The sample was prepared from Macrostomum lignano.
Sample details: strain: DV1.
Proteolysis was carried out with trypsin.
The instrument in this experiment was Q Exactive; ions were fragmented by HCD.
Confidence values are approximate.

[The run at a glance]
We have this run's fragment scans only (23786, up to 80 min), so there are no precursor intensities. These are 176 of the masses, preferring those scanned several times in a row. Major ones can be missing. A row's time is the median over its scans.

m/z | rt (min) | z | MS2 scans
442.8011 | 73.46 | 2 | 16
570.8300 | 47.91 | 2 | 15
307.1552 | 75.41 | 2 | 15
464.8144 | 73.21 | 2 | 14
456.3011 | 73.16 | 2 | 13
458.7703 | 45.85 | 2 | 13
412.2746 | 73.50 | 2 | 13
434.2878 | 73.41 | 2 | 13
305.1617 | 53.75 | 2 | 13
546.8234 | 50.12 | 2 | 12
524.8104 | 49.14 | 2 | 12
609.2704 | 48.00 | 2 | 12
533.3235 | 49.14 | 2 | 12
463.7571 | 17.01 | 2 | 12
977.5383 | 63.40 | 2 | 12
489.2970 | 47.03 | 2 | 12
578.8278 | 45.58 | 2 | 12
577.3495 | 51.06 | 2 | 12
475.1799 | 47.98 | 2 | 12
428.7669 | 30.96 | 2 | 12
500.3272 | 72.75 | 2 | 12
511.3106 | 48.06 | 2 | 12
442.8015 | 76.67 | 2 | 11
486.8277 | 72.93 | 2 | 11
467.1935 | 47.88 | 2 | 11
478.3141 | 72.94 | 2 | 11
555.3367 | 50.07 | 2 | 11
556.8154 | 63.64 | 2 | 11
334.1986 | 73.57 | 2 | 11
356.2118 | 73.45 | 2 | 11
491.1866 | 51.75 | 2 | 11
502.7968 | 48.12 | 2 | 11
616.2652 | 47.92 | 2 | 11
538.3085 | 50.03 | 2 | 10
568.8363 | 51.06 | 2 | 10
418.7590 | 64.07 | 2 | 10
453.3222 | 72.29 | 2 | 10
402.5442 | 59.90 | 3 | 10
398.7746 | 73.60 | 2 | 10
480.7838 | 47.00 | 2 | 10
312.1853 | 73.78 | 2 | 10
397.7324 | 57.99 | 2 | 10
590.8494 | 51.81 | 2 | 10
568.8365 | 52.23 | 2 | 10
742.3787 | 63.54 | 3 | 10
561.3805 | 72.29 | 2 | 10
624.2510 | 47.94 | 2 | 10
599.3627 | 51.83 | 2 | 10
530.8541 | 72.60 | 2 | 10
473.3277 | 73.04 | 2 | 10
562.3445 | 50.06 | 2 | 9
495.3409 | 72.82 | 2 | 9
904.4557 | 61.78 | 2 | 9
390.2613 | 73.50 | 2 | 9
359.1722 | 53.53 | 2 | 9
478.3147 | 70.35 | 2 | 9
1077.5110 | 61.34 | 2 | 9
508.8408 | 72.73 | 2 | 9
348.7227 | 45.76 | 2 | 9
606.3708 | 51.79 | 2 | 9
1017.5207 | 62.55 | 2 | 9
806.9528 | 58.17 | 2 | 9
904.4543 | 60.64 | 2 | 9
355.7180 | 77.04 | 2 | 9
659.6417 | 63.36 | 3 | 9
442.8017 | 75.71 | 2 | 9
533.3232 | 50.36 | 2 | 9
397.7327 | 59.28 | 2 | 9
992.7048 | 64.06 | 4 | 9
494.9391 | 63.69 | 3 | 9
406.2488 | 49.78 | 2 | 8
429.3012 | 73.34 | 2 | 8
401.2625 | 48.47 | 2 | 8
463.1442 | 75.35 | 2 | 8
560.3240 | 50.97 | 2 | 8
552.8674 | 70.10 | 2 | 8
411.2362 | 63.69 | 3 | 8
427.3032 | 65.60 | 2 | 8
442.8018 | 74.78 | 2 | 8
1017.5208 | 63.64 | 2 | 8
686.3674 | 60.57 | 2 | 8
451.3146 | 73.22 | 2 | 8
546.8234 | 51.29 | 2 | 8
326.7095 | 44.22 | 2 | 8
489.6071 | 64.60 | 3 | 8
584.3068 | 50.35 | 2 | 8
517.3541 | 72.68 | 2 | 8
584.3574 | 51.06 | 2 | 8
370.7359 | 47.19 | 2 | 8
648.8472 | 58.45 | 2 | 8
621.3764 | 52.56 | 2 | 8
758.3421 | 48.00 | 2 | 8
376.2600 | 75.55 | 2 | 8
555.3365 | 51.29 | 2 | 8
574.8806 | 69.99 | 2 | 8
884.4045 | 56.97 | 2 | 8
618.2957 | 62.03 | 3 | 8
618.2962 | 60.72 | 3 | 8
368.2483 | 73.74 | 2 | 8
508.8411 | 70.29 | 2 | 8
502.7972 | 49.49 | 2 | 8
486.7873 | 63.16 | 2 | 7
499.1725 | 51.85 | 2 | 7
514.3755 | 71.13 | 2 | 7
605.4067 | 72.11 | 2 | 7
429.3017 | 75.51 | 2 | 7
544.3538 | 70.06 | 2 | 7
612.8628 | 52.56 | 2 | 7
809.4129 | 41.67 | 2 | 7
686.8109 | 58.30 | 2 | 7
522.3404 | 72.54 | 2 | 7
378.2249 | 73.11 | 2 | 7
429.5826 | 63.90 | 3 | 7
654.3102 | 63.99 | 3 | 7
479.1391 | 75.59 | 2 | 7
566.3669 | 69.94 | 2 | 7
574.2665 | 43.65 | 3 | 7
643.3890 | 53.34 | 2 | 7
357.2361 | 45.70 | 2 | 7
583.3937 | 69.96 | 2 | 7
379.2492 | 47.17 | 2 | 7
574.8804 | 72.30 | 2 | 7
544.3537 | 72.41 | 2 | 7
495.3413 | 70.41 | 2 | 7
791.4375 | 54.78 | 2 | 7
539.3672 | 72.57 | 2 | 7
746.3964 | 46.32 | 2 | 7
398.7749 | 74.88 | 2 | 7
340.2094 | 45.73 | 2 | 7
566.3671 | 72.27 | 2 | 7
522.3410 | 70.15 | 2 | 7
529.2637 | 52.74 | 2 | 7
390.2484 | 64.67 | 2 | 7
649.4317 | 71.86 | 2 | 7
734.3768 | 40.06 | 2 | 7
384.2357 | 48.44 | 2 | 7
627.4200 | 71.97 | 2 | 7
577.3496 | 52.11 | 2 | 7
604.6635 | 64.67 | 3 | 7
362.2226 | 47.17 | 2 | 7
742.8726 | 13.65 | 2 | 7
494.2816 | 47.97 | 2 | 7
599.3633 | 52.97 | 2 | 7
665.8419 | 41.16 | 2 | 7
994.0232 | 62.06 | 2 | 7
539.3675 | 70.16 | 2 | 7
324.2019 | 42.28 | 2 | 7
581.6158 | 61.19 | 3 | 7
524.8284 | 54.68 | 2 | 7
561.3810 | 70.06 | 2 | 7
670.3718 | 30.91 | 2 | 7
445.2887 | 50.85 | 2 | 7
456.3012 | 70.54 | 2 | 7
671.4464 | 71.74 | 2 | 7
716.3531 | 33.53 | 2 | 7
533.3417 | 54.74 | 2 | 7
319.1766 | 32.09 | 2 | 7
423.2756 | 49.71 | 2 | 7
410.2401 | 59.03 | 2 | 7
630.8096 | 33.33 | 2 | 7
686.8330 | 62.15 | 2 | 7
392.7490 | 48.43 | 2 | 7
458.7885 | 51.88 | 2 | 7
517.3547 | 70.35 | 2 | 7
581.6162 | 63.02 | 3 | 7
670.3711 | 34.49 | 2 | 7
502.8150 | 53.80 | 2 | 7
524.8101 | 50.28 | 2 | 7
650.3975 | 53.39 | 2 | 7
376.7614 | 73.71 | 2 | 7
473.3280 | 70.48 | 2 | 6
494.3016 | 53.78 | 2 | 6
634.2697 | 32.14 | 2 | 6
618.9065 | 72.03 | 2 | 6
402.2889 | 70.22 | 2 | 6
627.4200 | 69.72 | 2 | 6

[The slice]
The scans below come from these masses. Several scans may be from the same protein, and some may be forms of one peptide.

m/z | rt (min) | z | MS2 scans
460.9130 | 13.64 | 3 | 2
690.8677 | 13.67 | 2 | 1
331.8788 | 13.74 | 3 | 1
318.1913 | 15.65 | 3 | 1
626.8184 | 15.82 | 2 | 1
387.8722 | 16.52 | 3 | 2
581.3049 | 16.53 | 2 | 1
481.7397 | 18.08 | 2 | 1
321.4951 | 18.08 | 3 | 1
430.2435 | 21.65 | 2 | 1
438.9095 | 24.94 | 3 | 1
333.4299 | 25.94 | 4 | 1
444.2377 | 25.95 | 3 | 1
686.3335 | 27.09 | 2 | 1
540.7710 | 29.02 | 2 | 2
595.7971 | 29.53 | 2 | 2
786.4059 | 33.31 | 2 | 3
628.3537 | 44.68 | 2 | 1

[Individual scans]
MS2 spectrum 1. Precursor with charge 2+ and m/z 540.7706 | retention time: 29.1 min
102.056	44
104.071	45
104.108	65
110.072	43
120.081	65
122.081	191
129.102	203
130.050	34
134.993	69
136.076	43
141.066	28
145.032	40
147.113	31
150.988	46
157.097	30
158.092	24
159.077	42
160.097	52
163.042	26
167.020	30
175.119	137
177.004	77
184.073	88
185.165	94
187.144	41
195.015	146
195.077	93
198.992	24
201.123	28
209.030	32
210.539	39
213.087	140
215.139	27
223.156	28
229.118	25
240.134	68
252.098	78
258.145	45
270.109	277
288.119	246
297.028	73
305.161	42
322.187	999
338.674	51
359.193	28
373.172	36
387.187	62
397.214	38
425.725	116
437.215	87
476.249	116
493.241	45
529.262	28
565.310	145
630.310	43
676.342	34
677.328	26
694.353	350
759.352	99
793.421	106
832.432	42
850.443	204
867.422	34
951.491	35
Possible peptides:
* [Acetyl]-STGVEKDFR [high, 99%]
Source protein: Uncharacterized protein (BOX15_Mlig010385g1, A0A267FMQ7)
Ion assignments:
y1: 175.12
y2: 322.19
y3: 437.22
y4: 565.31
y5: 694.35
y6: 793.42
y6(2+): 397.21
y7: 850.44
y7(2+): 425.73
y8: 951.49
y8(2+): 476.25
b1: 130.05
b3: 288.12
b4: 387.19
b7: 759.35
y1-NH3: 158.09
y2-NH3: 305.16
y5-H2O: 676.34
y5-NH3: 677.33
y5-H2O(2+): 338.67
y7-H2O: 832.43
b2-H2O: 213.09
b3-H2O: 270.11
a1: 102.06
a4: 359.19
GV-CO internal: 129.10
TG-H2O internal: 141.07
GV internal: 157.10
TG internal: 159.08
VE-CO internal: 201.12
VE internal: 229.12
EK-H2O internal: 240.13
EK internal: 258.15
EKD internal: 373.17
imm(F): 120.08

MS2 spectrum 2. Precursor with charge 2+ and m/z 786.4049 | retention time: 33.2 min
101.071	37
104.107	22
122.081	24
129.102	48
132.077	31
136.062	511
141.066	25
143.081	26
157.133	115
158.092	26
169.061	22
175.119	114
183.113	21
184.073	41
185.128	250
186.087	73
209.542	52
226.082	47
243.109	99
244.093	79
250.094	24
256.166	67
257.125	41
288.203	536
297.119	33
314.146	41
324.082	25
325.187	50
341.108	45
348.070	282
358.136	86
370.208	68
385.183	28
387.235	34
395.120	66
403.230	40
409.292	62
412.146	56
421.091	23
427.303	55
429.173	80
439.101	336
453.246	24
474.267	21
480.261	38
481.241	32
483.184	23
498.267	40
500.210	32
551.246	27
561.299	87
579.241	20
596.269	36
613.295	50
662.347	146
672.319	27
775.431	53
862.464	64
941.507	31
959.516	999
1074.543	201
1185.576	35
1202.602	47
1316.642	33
Possible peptides:
* LAANQDPSLTSADIR [high, 99%]
Source protein: EF-hand domain-containing protein (BOX15_Mlig019152g1, A0A267GYJ0)
Ion assignments:
y1: 175.12
y2: 288.20
y3: 403.23
y4: 474.27
y5: 561.30
y6: 662.35
y7: 775.43
y8: 862.46
y9: 959.52
y9(2+): 480.26
y10: 1074.54
y11: 1202.60
y12: 1316.64
b2: 185.13
b3: 256.17
b4: 370.21
b5: 498.27
b6: 613.30
y1-NH3: 158.09
y9-H2O: 941.51
y11-NH3: 1185.58
b5-NH3: 481.24
b6-NH3: 596.27
a2: 157.13
AA internal: 143.08
AN internal: 186.09
NQ internal: 243.11
QD internal: 244.09
AAN internal: 257.13
ANQ internal: 314.15
NQD internal: 358.14
AANQ internal: 385.18
ANQD internal: 429.17
imm(Q): 101.07

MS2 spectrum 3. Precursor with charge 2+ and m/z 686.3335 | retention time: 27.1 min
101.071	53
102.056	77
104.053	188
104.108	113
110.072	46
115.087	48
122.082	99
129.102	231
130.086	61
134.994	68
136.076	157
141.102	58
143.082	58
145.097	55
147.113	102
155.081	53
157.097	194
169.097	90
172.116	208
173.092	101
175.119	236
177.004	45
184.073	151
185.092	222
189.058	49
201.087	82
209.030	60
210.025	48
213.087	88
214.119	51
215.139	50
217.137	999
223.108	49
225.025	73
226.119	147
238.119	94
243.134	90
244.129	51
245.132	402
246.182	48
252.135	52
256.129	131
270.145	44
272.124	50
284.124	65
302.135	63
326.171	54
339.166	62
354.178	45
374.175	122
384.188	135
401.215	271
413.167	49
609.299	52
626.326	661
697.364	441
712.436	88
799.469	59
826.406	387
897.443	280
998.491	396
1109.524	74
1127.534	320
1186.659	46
Possible peptides:
* MLETAEAPQPER [high, 99%]
Source protein: omega-amidase (A0A1I8GQD5)
Ion assignments:
y1: 175.12
y3: 401.22
y5: 626.33
y6: 697.36
y7: 826.41
y8: 897.44
y9: 998.49
y10: 1127.53
b2: 245.13
b3: 374.18
y3-NH3: 384.19
y5-NH3: 609.30
y10-H2O: 1109.52
a2: 217.14
AP-CO internal: 141.10
TA-CO internal: 145.10
TA-H2O internal: 155.08
AP internal: 169.10
TA internal: 173.09
AE internal: 201.09
LE-CO internal: 215.14
PQ internal: 226.12
LE internal: 243.13
AEA internal: 272.12
ETA-H2O internal: 284.12
ETA internal: 302.14
imm(Q): 101.07
imm(E): 102.06
imm(M): 104.05

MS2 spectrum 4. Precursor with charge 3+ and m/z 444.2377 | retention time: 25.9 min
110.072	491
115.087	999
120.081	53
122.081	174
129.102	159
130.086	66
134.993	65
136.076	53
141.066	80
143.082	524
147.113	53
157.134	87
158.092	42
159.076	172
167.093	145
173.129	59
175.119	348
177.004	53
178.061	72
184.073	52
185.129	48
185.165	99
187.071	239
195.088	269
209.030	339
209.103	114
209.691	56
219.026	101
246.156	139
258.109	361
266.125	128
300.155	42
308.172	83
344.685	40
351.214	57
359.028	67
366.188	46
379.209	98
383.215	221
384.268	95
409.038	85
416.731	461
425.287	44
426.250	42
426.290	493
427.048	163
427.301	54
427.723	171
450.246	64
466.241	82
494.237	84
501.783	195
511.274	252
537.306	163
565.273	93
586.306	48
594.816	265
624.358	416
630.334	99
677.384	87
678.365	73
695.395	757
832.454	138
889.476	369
Possible peptides:
* AADALGHALQHAR [high, 99%]
Source protein: EF-hand domain-containing protein (BOX15_Mlig019152g1, A0A267GYJ0)
Ion assignments:
y1: 175.12
y2: 246.16
y3: 383.22
y4: 511.27
y5: 624.36
y6: 695.40
y7: 832.45
y7(2+): 416.73
y8: 889.48
y9(2+): 501.78
y10(2+): 537.31
y11(2+): 594.82
y12(2+): 630.33
b2: 143.08
b3: 258.11
y1-NH3: 158.09
y3-NH3: 366.19
y6-NH3: 678.37
y11-NH3(2+): 586.31
a2: 115.09
AL-CO internal: 157.13
AD-CO internal: 159.08
GH-CO internal: 167.09
AL internal: 185.13
AD internal: 187.07
GH internal: 195.09
HA internal: 209.10
QH internal: 266.13
DAL internal: 300.16
LGH internal: 308.17
LQH internal: 379.21
HALQ internal: 450.25
imm(H): 110.07

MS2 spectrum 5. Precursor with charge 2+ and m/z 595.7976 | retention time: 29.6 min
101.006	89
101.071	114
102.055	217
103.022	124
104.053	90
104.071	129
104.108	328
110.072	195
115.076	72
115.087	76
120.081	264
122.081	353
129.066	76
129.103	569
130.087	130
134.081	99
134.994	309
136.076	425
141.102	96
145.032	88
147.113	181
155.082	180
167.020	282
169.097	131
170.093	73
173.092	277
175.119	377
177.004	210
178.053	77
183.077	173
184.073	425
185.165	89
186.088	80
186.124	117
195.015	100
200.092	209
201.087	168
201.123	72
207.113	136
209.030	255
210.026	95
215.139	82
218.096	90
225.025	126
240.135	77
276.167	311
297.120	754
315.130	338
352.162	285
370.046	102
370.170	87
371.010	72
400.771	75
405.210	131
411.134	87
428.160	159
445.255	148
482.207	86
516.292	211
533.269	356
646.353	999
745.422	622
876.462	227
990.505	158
Possible peptides:
* EANMVLQETR [high, 99%]
Source protein: EF-hand domain-containing protein (BOX15_Mlig019152g1, A0A267GYJ0)
Ion assignments:
y1: 175.12
y2: 276.17
y3: 405.21
y4: 533.27
y5: 646.35
y6: 745.42
y7: 876.46
y8: 990.51
b2: 201.09
b3: 315.13
b2-H2O: 183.08
b3-H2O: 297.12
b4-H2O: 428.16
a1: 102.06
a2: 173.09
AN internal: 186.09
imm(Q): 101.07
imm(M): 104.05

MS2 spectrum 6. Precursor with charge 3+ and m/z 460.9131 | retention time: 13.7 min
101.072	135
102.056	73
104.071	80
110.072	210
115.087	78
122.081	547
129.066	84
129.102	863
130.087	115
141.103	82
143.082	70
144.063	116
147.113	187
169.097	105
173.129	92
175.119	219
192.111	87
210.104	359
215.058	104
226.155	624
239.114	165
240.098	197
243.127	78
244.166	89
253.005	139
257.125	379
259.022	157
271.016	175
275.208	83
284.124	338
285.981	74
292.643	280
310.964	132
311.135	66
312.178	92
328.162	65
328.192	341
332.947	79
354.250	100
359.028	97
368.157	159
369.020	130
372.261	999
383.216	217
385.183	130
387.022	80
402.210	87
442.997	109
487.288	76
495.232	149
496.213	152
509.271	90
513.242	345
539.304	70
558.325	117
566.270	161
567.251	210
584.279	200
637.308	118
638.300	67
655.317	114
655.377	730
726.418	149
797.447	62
Possible peptides:
* QQQQAAAPADPKK [high, 99%]
Source protein: EF-hand domain-containing protein (BOX15_Mlig019152g1, A0A267GYJ0)
Ion assignments:
y1: 147.11
y2: 275.21
y3: 372.26
y4: 487.29
y5: 558.33
y6: 655.38
y6(2+): 328.19
y7: 726.42
y8: 797.45
b2: 257.13
b3: 385.18
b4: 513.24
b5: 584.28
b6: 655.32
y1-H2O: 129.10
y1-NH3: 130.09
y3-H2O: 354.25
b2-H2O: 239.11
b2-NH3: 240.10
b3-NH3: 368.16
b4-H2O: 495.23
b4-NH3: 496.21
b5-H2O: 566.27
b5-NH3: 567.25
b6-H2O: 637.31
a1: 101.07
AA-CO internal: 115.09
AP-CO internal: 141.10
AA internal: 143.08
AP internal: 169.10
PK internal: 226.16
PAD internal: 284.12
QQA internal: 328.16
PADPK internal: 509.27

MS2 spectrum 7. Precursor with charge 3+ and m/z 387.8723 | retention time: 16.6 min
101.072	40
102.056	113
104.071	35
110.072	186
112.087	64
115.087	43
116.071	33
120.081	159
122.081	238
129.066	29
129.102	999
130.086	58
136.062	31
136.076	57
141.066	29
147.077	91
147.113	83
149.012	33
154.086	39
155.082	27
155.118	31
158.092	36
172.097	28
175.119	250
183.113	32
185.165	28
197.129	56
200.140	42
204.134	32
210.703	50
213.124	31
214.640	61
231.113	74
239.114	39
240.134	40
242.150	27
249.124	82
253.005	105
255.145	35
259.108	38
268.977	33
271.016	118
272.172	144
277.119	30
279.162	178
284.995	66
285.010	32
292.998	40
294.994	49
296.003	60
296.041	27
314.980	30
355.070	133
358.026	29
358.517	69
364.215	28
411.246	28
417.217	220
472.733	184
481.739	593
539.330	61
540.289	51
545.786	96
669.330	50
Possible peptides:
* AKEFEERPR [high, 99%]
Source protein: EF-hand domain-containing protein (BOX15_Mlig019152g1, A0A267GYJ0)
Ion assignments:
y1: 175.12
y2: 272.17
y3(2+): 214.64
y4(2+): 279.16
y6(2+): 417.22
y7(2+): 481.74
y8(2+): 545.79
b2: 200.14
y1-NH3: 158.09
y2-NH3: 255.15
y3-NH3: 411.25
y4-NH3: 540.29
y5-NH3: 669.33
y7-H2O(2+): 472.73
b2-NH3: 183.11
imm(E): 102.06
imm(R-NH3): 112.09
imm(F): 120.08

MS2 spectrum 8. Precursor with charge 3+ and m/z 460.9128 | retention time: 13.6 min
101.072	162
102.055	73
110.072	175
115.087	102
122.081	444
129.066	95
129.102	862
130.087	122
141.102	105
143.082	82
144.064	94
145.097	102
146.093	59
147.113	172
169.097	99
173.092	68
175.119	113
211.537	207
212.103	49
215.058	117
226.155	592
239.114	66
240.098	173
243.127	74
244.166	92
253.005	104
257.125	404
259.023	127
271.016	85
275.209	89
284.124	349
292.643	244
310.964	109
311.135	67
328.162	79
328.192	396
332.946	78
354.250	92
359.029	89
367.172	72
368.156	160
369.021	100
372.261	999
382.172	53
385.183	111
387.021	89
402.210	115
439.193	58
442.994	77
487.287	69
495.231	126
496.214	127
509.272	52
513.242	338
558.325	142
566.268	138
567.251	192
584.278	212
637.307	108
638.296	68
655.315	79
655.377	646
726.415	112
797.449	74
Same precursor as scan 6 and at about the same time. Shared peaks include that scan's y2, y3, y4, y5, y6, y6(2+), y7 and y8.
Possible peptides:
* QQQQAAAPADPKK [high, 99%]
Source protein: EF-hand domain-containing protein (BOX15_Mlig019152g1, A0A267GYJ0)
Ion assignments:
y1: 147.11
y2: 275.21
y3: 372.26
y4: 487.29
y5: 558.33
y6: 655.38
y6(2+): 328.19
y7: 726.42
y8: 797.45
b2: 257.13
b3: 385.18
b4: 513.24
b5: 584.28
b6: 655.32
y1-H2O: 129.10
y1-NH3: 130.09
y3-H2O: 354.25
b2-H2O: 239.11
b2-NH3: 240.10
b3-H2O: 367.17
b3-NH3: 368.16
b4-H2O: 495.23
b4-NH3: 496.21
b5-H2O: 566.27
b5-NH3: 567.25
b6-H2O: 637.31
a1: 101.07
AA-CO internal: 115.09
AP-CO internal: 141.10
AA internal: 143.08
AP internal: 169.10
PK internal: 226.16
PAD internal: 284.12
QQA internal: 328.16
PADPK internal: 509.27

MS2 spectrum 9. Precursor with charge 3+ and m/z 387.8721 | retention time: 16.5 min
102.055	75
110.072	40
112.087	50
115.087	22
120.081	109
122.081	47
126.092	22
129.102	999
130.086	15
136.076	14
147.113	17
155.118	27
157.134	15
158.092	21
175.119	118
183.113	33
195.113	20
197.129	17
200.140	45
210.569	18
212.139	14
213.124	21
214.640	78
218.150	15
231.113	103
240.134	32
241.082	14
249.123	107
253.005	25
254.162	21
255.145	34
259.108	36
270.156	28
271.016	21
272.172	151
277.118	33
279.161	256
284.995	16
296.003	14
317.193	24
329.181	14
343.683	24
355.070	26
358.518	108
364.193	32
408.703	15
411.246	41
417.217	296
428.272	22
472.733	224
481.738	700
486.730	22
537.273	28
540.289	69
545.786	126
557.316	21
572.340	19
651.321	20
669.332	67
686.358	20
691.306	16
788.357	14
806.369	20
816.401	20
Same precursor as scan 7 and at about the same time. Shared peaks include that scan's b2, y1, y2, y3(2+), y4(2+), y6(2+), y7(2+) and y8(2+).
Possible peptides:
* AKEFEERPR [high, 99%]
Source protein: EF-hand domain-containing protein (BOX15_Mlig019152g1, A0A267GYJ0)
Ion assignments:
y1: 175.12
y2: 272.17
y3: 428.27
y3(2+): 214.64
y4: 557.32
y4(2+): 279.16
y5: 686.36
y5(2+): 343.68
y6(2+): 417.22
y7(2+): 481.74
y8(2+): 545.79
y8(3+): 364.19
b2: 200.14
b3: 329.18
y1-NH3: 158.09
y2-H2O: 254.16
y2-NH3: 255.15
y3-NH3: 411.25
y4-NH3: 540.29
y4-H2O(2+): 270.16
y5-NH3: 669.33
y6-NH3: 816.40
y6-NH3(2+): 408.70
y7-H2O(2+): 472.73
y8-NH3(2+): 537.27
b2-NH3: 183.11
EF-CO internal: 249.12
EF-H2O internal: 259.11
EF internal: 277.12
imm(E): 102.06
imm(R-NH3): 112.09
imm(F): 120.08

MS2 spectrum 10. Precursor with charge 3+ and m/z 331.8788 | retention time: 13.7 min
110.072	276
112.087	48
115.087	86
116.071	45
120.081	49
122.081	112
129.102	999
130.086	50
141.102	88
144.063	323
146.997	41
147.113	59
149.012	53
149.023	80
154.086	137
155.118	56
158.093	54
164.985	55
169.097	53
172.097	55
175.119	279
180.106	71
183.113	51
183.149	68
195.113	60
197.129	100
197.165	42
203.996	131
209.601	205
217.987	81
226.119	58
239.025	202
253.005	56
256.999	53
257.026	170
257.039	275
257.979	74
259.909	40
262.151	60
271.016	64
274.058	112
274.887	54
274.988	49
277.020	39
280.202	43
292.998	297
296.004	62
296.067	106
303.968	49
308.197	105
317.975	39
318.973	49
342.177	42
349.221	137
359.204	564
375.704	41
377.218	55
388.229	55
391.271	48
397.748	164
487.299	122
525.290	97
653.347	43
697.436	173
Possible peptides:
* KAPPIKPSR [high, 99%]
Source protein: omega-amidase (A0A1I8GQD5)
Ion assignments:
y1: 175.12
y2: 262.15
y3: 359.20
y3(2+): 180.11
y4: 487.30
y6: 697.44
y6(2+): 349.22
y7(2+): 397.75
y1-NH3: 158.09
y3-NH3: 342.18
b2-NH3: 183.11
b4-NH3: 377.22
PPI internal: 308.20
imm(R-NH3): 112.09

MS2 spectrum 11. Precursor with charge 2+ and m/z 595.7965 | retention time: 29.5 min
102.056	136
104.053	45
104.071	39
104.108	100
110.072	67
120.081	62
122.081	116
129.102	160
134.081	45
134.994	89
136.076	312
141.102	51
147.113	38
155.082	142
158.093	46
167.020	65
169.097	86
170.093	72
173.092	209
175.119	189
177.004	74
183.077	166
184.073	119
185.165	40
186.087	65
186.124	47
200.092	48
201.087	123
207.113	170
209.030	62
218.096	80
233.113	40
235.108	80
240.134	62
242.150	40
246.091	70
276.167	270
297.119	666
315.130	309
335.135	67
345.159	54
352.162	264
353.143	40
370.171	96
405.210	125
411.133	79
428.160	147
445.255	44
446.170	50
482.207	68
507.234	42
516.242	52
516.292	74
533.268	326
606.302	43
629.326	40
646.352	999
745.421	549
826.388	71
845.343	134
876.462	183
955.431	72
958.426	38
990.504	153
The same precursor as scan 5 and at about the same time. The peaks in common include scan 5's y1, y2, y3, y4, y5, y6, y7 and y8.
Possible peptides:
* EANMVLQETR [high, 99%]
Source protein: EF-hand domain-containing protein (BOX15_Mlig019152g1, A0A267GYJ0)
Ion assignments:
y1: 175.12
y2: 276.17
y3: 405.21
y4: 533.27
y5: 646.35
y6: 745.42
y7: 876.46
y8: 990.50
b2: 201.09
b3: 315.13
b4: 446.17
y1-NH3: 158.09
y4-NH3: 516.24
y5-NH3: 629.33
b2-H2O: 183.08
b3-H2O: 297.12
b4-H2O: 428.16
a1: 102.06
a2: 173.09
AN internal: 186.09
NM-CO internal: 218.10
LQ internal: 242.15
NM internal: 246.09
NMV internal: 345.16
imm(M): 104.05

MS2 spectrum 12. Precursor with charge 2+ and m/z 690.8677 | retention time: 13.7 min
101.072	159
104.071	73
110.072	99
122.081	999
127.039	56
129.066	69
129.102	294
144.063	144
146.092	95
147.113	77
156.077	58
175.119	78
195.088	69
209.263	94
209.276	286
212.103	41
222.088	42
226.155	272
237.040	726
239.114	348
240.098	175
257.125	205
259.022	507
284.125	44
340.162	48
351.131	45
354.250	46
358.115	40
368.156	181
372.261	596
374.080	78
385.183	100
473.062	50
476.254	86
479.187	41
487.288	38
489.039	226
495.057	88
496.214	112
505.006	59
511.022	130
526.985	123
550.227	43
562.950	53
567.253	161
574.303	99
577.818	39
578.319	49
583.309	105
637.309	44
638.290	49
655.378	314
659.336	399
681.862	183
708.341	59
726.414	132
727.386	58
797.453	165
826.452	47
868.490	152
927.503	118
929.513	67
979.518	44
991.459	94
Same neutral mass as scan 6, in a different charge state and at about the same time. The peaks in common include that scan's b2, b3, y1, y3, y4, y6, y7 and y8.
Possible peptides:
* QQQQAAAPADPKK [high, 99%]
Source protein: EF-hand domain-containing protein (BOX15_Mlig019152g1, A0A267GYJ0)
Ion assignments:
y1: 147.11
y3: 372.26
y4: 487.29
y6: 655.38
y7: 726.41
y8: 797.45
y9: 868.49
b2: 257.13
b3: 385.18
y1-H2O: 129.10
y3-H2O: 354.25
y10-NH3: 979.52
b2-H2O: 239.11
b2-NH3: 240.10
b3-NH3: 368.16
b4-NH3: 496.21
b5-NH3: 567.25
b6-H2O: 637.31
b6-NH3: 638.29
b7-H2O: 708.34
b10-H2O: 991.46
a1: 101.07
prec-H2O(2+): 681.86
PAD internal: 284.13

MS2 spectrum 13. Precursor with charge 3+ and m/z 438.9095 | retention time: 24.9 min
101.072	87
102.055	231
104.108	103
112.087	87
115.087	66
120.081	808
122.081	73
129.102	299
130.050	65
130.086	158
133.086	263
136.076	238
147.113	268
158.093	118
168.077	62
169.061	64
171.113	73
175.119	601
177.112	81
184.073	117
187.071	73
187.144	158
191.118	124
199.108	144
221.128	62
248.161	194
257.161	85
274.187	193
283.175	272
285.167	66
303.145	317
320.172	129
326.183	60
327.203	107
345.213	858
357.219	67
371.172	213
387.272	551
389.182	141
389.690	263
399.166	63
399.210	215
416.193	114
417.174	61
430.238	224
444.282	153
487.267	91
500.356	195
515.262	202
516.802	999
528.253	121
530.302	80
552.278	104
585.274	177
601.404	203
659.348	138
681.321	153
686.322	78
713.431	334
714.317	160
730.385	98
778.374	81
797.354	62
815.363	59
Possible peptides:
* RQNEGETIIVR [high, 99%]
Source protein: omega-amidase (A0A1I8GQD5)
Ion assignments:
y1: 175.12
y2: 274.19
y3: 387.27
y4: 500.36
y5: 601.40
b2: 285.17
b3: 399.21
b4: 528.25
b5: 585.27
b6: 714.32
b7: 815.36
y1-NH3: 158.09
y2-NH3: 257.16
b7-H2O: 797.35
a6: 686.32
imm(Q): 101.07
imm(E): 102.06
imm(R-NH3): 112.09

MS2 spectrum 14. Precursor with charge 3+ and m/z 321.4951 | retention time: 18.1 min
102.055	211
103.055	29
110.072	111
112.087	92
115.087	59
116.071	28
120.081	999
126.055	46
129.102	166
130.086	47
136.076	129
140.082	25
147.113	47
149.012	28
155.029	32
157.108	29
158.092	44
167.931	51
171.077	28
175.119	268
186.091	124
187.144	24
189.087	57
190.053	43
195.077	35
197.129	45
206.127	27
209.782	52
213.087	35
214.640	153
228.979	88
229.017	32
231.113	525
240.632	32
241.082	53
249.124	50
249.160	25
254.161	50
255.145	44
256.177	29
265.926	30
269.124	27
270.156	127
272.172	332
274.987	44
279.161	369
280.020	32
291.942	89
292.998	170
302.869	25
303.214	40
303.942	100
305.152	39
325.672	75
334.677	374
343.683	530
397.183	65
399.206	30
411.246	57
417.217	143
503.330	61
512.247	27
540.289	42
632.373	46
Against scan 9, the neutral mass is about 199.13 Da lighter. The peaks in common include that scan's y1, y2, y3(2+), y4(2+), y5(2+) and y6(2+).
Possible peptides:
* EFEERPR [high, 99%]
Source protein: EF-hand domain-containing protein (BOX15_Mlig019152g1, A0A267GYJ0)
Ion assignments:
y1: 175.12
y2: 272.17
y3(2+): 214.64
y4(2+): 279.16
y5(2+): 343.68
y6(2+): 417.22
y1-H2O: 157.11
y1-NH3: 158.09
y2-H2O: 254.16
y2-NH3: 255.15
y3-NH3: 411.25
y3-NH3(2+): 206.13
y4-NH3: 540.29
y4-H2O(2+): 270.16
y5-H2O(2+): 334.68
a1: 102.06
a2: 249.12
EERP internal: 512.25
imm(R-NH3): 112.09
imm(F): 120.08

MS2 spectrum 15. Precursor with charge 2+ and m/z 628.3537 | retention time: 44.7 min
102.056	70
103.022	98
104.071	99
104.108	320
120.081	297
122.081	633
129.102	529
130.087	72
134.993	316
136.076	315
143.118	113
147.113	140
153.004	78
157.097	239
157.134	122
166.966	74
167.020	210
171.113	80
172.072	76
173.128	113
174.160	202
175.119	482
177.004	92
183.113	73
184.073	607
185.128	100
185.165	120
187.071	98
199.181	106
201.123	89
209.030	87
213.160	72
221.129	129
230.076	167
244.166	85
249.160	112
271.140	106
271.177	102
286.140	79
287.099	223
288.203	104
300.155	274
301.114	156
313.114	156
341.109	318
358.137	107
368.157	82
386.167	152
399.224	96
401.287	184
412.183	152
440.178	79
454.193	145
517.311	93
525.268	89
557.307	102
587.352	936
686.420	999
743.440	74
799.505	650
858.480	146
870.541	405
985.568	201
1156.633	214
Possible peptides:
* VGNDALVGEIIR [high, 99%]
Source protein: Uncharacterized protein (BOX15_Mlig010385g1, A0A267FMQ7)
Ion assignments:
y1: 175.12
y2: 288.20
y3: 401.29
y5: 587.35
y6: 686.42
y7: 799.51
y8: 870.54
y9: 985.57
y11: 1156.63
b2: 157.10
b3: 271.14
b4: 386.17
y2-NH3: 271.18
b4-H2O: 368.16
b5-NH3: 440.18
a2: 129.10
AL-CO internal: 157.13
GN internal: 172.07
AL internal: 185.13
LV-CO internal: 185.17
DA internal: 187.07
LV internal: 213.16
ND internal: 230.08
VGE internal: 286.14
GND internal: 287.10
DAL internal: 300.16
NDA internal: 301.11
GNDA internal: 358.14
DALV internal: 399.22
imm(E): 102.06

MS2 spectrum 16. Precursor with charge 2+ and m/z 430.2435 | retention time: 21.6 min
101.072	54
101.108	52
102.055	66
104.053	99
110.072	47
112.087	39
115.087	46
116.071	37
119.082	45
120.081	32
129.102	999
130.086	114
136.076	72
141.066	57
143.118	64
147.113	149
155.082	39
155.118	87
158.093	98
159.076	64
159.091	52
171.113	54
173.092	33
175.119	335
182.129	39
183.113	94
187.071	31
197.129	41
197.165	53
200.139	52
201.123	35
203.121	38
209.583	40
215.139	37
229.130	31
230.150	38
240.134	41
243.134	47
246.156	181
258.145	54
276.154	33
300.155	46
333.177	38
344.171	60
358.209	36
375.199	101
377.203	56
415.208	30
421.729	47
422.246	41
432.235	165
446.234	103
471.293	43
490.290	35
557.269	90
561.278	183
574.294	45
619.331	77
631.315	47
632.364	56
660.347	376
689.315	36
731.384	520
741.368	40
Possible peptides:
* KAVEAWR [high, 98%]
Source protein: EF-hand domain-containing protein (BOX15_Mlig019152g1, A0A267GYJ0)
Ion assignments:
y1: 175.12
y3: 432.24
y4: 561.28
y5: 660.35
y6: 731.38
b2: 200.14
y1-NH3: 158.09
y2-NH3: 344.17
y3-NH3: 415.21
b2-H2O: 182.13
b2-NH3: 183.11
a1: 101.11
prec-NH3(2+): 421.73
AVE internal: 300.16
imm(E): 102.06
imm(R-NH3): 112.09
imm(W): 159.09

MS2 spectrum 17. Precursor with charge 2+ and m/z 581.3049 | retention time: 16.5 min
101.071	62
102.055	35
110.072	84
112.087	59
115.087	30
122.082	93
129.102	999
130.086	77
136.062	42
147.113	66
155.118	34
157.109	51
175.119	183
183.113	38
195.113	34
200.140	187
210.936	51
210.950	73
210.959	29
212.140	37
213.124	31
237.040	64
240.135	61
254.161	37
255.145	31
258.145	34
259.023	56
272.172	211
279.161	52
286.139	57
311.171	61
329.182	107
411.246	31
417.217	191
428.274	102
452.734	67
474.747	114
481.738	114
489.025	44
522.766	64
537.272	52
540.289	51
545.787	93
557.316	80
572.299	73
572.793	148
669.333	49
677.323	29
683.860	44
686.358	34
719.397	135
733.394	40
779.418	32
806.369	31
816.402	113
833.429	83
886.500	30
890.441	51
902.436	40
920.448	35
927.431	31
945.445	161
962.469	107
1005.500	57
Same neutral mass as scan 7, in a different charge state and at about the same time. Shared peaks include scan 7's b2, y1, y2, y4(2+), y6(2+), y7(2+) and y8(2+).
Possible peptides:
* AKEFEERPR [high, 99%]
Source protein: EF-hand domain-containing protein (BOX15_Mlig019152g1, A0A267GYJ0)
Ion assignments:
y1: 175.12
y2: 272.17
y3: 428.27
y4: 557.32
y4(2+): 279.16
y5: 686.36
y6: 833.43
y6(2+): 417.22
y7: 962.47
y7(2+): 481.74
y8(2+): 545.79
b2: 200.14
b3: 329.18
b7: 890.44
y1-H2O: 157.11
y2-H2O: 254.16
y2-NH3: 255.15
y3-NH3: 411.25
y4-NH3: 540.29
y5-NH3: 669.33
y6-NH3: 816.40
y7-NH3: 945.45
y8-NH3(2+): 537.27
b2-NH3: 183.11
b3-H2O: 311.17
prec-H2O(2+): 572.30
prec-NH3(2+): 572.79
KE-H2O internal: 240.14
KE internal: 258.15
imm(E): 102.06
imm(R-NH3): 112.09

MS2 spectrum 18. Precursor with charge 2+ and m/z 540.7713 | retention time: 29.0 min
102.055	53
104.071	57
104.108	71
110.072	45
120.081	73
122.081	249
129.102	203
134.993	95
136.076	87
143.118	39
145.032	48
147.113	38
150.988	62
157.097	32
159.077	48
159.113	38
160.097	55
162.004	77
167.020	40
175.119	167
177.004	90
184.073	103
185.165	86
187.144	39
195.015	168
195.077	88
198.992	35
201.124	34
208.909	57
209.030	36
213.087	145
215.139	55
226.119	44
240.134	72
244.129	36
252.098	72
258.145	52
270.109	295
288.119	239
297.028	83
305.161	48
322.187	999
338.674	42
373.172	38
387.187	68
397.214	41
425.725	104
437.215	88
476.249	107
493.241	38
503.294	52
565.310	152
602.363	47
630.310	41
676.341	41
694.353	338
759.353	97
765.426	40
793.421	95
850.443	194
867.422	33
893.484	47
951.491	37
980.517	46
Same precursor as scan 1 and at about the same time. The peaks in common include that scan's y4, y5, y6, y6(2+), y7, y7(2+), y8 and y8(2+).
Possible peptides:
* [Acetyl]-STGVEKDFR [high, 99%]
Source protein: Uncharacterized protein (BOX15_Mlig010385g1, A0A267FMQ7)
Ion assignments:
y1: 175.12
y2: 322.19
y3: 437.22
y4: 565.31
y5: 694.35
y6: 793.42
y6(2+): 397.21
y7: 850.44
y7(2+): 425.73
y8: 951.49
y8(2+): 476.25
b3: 288.12
b4: 387.19
b7: 759.35
y2-NH3: 305.16
y5-H2O: 676.34
y5-H2O(2+): 338.67
b2-H2O: 213.09
b3-H2O: 270.11
a1: 102.06
GV-CO internal: 129.10
GV internal: 157.10
TG internal: 159.08
EK-H2O internal: 240.13
KD internal: 244.13
EK internal: 258.15
EKD internal: 373.17
imm(F): 120.08

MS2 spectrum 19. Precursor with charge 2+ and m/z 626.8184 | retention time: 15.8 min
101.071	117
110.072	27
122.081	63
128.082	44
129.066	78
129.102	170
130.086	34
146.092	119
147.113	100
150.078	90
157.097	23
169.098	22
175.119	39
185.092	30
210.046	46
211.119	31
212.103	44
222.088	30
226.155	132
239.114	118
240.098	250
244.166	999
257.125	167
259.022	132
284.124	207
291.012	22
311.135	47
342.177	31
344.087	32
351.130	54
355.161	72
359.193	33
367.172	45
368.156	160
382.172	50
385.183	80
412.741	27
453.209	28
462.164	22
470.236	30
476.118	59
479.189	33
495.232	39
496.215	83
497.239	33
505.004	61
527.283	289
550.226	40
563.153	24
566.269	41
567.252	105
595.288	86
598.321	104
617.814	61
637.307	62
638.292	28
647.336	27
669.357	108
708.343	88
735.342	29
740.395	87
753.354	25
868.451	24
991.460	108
Relative to scan 8, this peptide measures about 128.09 Da lighter. Shared peaks include that scan's b2, b3 and y1. Moved by the same mass: that scan's y3 to 244.17 (y2 here), y4 to 359.19 (y3 here), y6 to 527.28 (y5 here), y7 to 598.32 (y6 here), y8 to 669.36 (y7 here).
Possible peptides:
* QQQQAAAPADPK [high, 99%]
Source protein: EF-hand domain-containing protein (BOX15_Mlig019152g1, A0A267GYJ0)
Ion assignments:
y1: 147.11
y2: 244.17
y3: 359.19
y5: 527.28
y6: 598.32
y7: 669.36
y8: 740.40
y9: 868.45
b2: 257.13
b3: 385.18
y1-H2O: 129.10
y1-NH3: 130.09
y2-H2O: 226.16
b2-H2O: 239.11
b2-NH3: 240.10
b3-H2O: 367.17
b3-NH3: 368.16
b4-H2O: 495.23
b4-NH3: 496.22
b5-H2O: 566.27
b5-NH3: 567.25
b6-H2O: 637.31
b6-NH3: 638.29
b7-H2O: 708.34
b10-H2O: 991.46
a1: 101.07
prec-H2O(2+): 617.81
AP internal: 169.10
PAD internal: 284.12
QAAA internal: 342.18
APAD internal: 355.16

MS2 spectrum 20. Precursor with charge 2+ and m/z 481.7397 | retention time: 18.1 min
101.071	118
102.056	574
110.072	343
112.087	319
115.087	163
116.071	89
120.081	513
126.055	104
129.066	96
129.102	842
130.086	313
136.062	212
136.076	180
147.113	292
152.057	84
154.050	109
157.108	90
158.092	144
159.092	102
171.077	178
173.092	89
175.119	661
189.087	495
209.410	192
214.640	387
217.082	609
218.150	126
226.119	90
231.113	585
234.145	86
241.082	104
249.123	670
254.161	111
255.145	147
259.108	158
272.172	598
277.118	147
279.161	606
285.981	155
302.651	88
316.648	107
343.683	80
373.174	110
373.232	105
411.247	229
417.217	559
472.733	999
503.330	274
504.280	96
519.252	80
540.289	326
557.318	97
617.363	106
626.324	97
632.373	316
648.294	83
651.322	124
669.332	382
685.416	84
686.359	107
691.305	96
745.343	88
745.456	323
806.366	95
The same neutral mass as scan 14, in a different charge state and at about the same time. Recurring here: scan 14's y1, y2, y4(2+), y5(2+) and y6(2+).
Possible peptides:
* EFEERPR [high, 99%]
Source protein: EF-hand domain-containing protein (BOX15_Mlig019152g1, A0A267GYJ0)
Ion assignments:
y1: 175.12
y2: 272.17
y4: 557.32
y4(2+): 279.16
y5: 686.36
y5(2+): 343.68
y6(2+): 417.22
b2: 277.12
b5: 691.31
y1-H2O: 157.11
y1-NH3: 158.09
y2-H2O: 254.16
y2-NH3: 255.15
y3-NH3: 411.25
y4-NH3: 540.29
y5-NH3: 669.33
b2-H2O: 259.11
a1: 102.06
a2: 249.12
prec-H2O(2+): 472.73
imm(R-NH3): 112.09
imm(F): 120.08

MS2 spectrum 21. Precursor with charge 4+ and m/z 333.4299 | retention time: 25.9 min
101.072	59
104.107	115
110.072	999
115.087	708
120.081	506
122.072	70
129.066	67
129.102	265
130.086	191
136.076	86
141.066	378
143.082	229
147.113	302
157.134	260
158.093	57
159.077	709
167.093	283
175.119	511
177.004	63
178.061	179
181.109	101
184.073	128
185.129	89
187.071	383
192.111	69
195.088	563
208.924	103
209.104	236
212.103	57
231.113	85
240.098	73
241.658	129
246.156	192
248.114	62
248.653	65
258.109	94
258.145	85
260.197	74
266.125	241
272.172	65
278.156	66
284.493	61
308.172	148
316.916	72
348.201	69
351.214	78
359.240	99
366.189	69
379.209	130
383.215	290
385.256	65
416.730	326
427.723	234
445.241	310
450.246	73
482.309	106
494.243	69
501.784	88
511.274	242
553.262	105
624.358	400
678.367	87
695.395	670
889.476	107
Same neutral mass as scan 4, at another charge and at about the same time. Shared peaks include scan 4's y2, y3, y4, y5, y6, y7(2+), y8 and y9(2+).
Possible peptides:
* AADALGHALQHAR [high, 99%]
Source protein: EF-hand domain-containing protein (BOX15_Mlig019152g1, A0A267GYJ0)
Ion assignments:
y1: 175.12
y2: 246.16
y3: 383.22
y3(2+): 192.11
y4: 511.27
y5: 624.36
y6: 695.40
y6(2+): 348.20
y7(2+): 416.73
y7(3+): 278.16
y8: 889.48
y8(2+): 445.24
y9(2+): 501.78
b2: 143.08
b3: 258.11
y1-NH3: 158.09
y3-NH3: 366.19
y4-NH3: 494.24
y6-NH3: 678.37
b3-H2O: 240.10
a2: 115.09
AL-CO internal: 157.13
AD-CO internal: 159.08
GH-CO internal: 167.09
HA-CO internal: 181.11
AL internal: 185.13
AD internal: 187.07
GH internal: 195.09
HA internal: 209.10
QH internal: 266.13
LGH internal: 308.17
LQH internal: 379.21
HALQ internal: 450.25
imm(Q): 101.07
imm(H): 110.07

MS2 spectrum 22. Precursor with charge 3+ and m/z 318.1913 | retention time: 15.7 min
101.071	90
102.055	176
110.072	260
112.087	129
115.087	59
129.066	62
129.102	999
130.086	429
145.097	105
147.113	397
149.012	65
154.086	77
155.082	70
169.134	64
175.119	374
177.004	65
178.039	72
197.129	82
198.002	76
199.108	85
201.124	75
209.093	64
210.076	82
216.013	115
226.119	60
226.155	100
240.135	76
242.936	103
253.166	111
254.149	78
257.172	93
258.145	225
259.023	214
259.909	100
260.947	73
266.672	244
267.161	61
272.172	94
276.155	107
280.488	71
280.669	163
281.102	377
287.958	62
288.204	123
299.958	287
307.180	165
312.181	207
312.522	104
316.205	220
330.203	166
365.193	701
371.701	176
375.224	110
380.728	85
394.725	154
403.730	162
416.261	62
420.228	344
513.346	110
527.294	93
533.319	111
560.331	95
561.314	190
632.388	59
Possible peptides:
* QPRPVVEK [medium, 75%]
Source protein: Uncharacterized protein (BOX15_Mlig010385g1, A0A267FMQ7), if the peptide is right
Ion assignments:
y1: 147.11
y2: 276.16
y3: 375.22
b2: 226.12
b7(2+): 403.73
y1-H2O: 129.10
y1-NH3: 130.09
y2-H2O: 258.15
b2-NH3: 209.09
b3-NH3: 365.19
b5-H2O: 560.33
b5-NH3: 561.31
b5-H2O(2+): 280.67
b6-H2O(2+): 330.20
b7-H2O(2+): 394.73
a1: 101.07
imm(E): 102.06
imm(R-NH3): 112.09

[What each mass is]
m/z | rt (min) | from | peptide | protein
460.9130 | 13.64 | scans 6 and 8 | QQQQAAAPADPKK | EF-hand domain-containing protein (A0A267GYJ0)
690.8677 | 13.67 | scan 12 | QQQQAAAPADPKK | EF-hand domain-containing protein (A0A267GYJ0)
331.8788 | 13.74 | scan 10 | KAPPIKPSR | omega-amidase (A0A1I8GQD5)
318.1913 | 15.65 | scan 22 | QPRPVVEK (uncertain) | Uncharacterized protein (A0A267FMQ7), if the peptide is right
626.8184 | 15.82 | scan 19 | QQQQAAAPADPK | EF-hand domain-containing protein (A0A267GYJ0)
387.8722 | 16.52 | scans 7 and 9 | AKEFEERPR | EF-hand domain-containing protein (A0A267GYJ0)
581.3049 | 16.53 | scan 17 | AKEFEERPR | EF-hand domain-containing protein (A0A267GYJ0)
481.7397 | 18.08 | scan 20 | EFEERPR | EF-hand domain-containing protein (A0A267GYJ0)
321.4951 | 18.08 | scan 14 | EFEERPR | EF-hand domain-containing protein (A0A267GYJ0)
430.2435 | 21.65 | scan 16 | KAVEAWR | EF-hand domain-containing protein (A0A267GYJ0)
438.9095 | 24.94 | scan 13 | RQNEGETIIVR | omega-amidase (A0A1I8GQD5)
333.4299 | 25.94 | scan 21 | AADALGHALQHAR | EF-hand domain-containing protein (A0A267GYJ0)
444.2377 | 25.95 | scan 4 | AADALGHALQHAR | EF-hand domain-containing protein (A0A267GYJ0)
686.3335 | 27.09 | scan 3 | MLETAEAPQPER | omega-amidase (A0A1I8GQD5)
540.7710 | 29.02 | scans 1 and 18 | [Acetyl]-STGVEKDFR | Uncharacterized protein (A0A267FMQ7)
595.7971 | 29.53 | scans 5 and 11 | EANMVLQETR | EF-hand domain-containing protein (A0A267GYJ0)
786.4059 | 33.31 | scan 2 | LAANQDPSLTSADIR | EF-hand domain-containing protein (A0A267GYJ0)
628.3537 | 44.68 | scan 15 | VGNDALVGEIIR | Uncharacterized protein (A0A267FMQ7)

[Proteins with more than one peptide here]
- Scans 1, 15 and 18: 2 peptides of Uncharacterized protein (BOX15_Mlig010385g1, A0A267FMQ7). These scans cover residues 2-10 and 51-62 of its 627 residues. Scan 22 may belong here too.
- Scans 2, 4, 5, 6, 7, 8, 9, 11, 12, 14, 16, 17, 19, 20 and 21: 8 peptides of EF-hand domain-containing protein (BOX15_Mlig019152g1, A0A267GYJ0). These scans cover residues 554-566, 603-612, 691-719 and 757-771 of its 856 residues.
- Scans 3, 10 and 13: 3 peptides of omega-amidase (A0A1I8GQD5). These scans cover residues 253-263, 654-665 and 1163-1171 of its 1581 residues.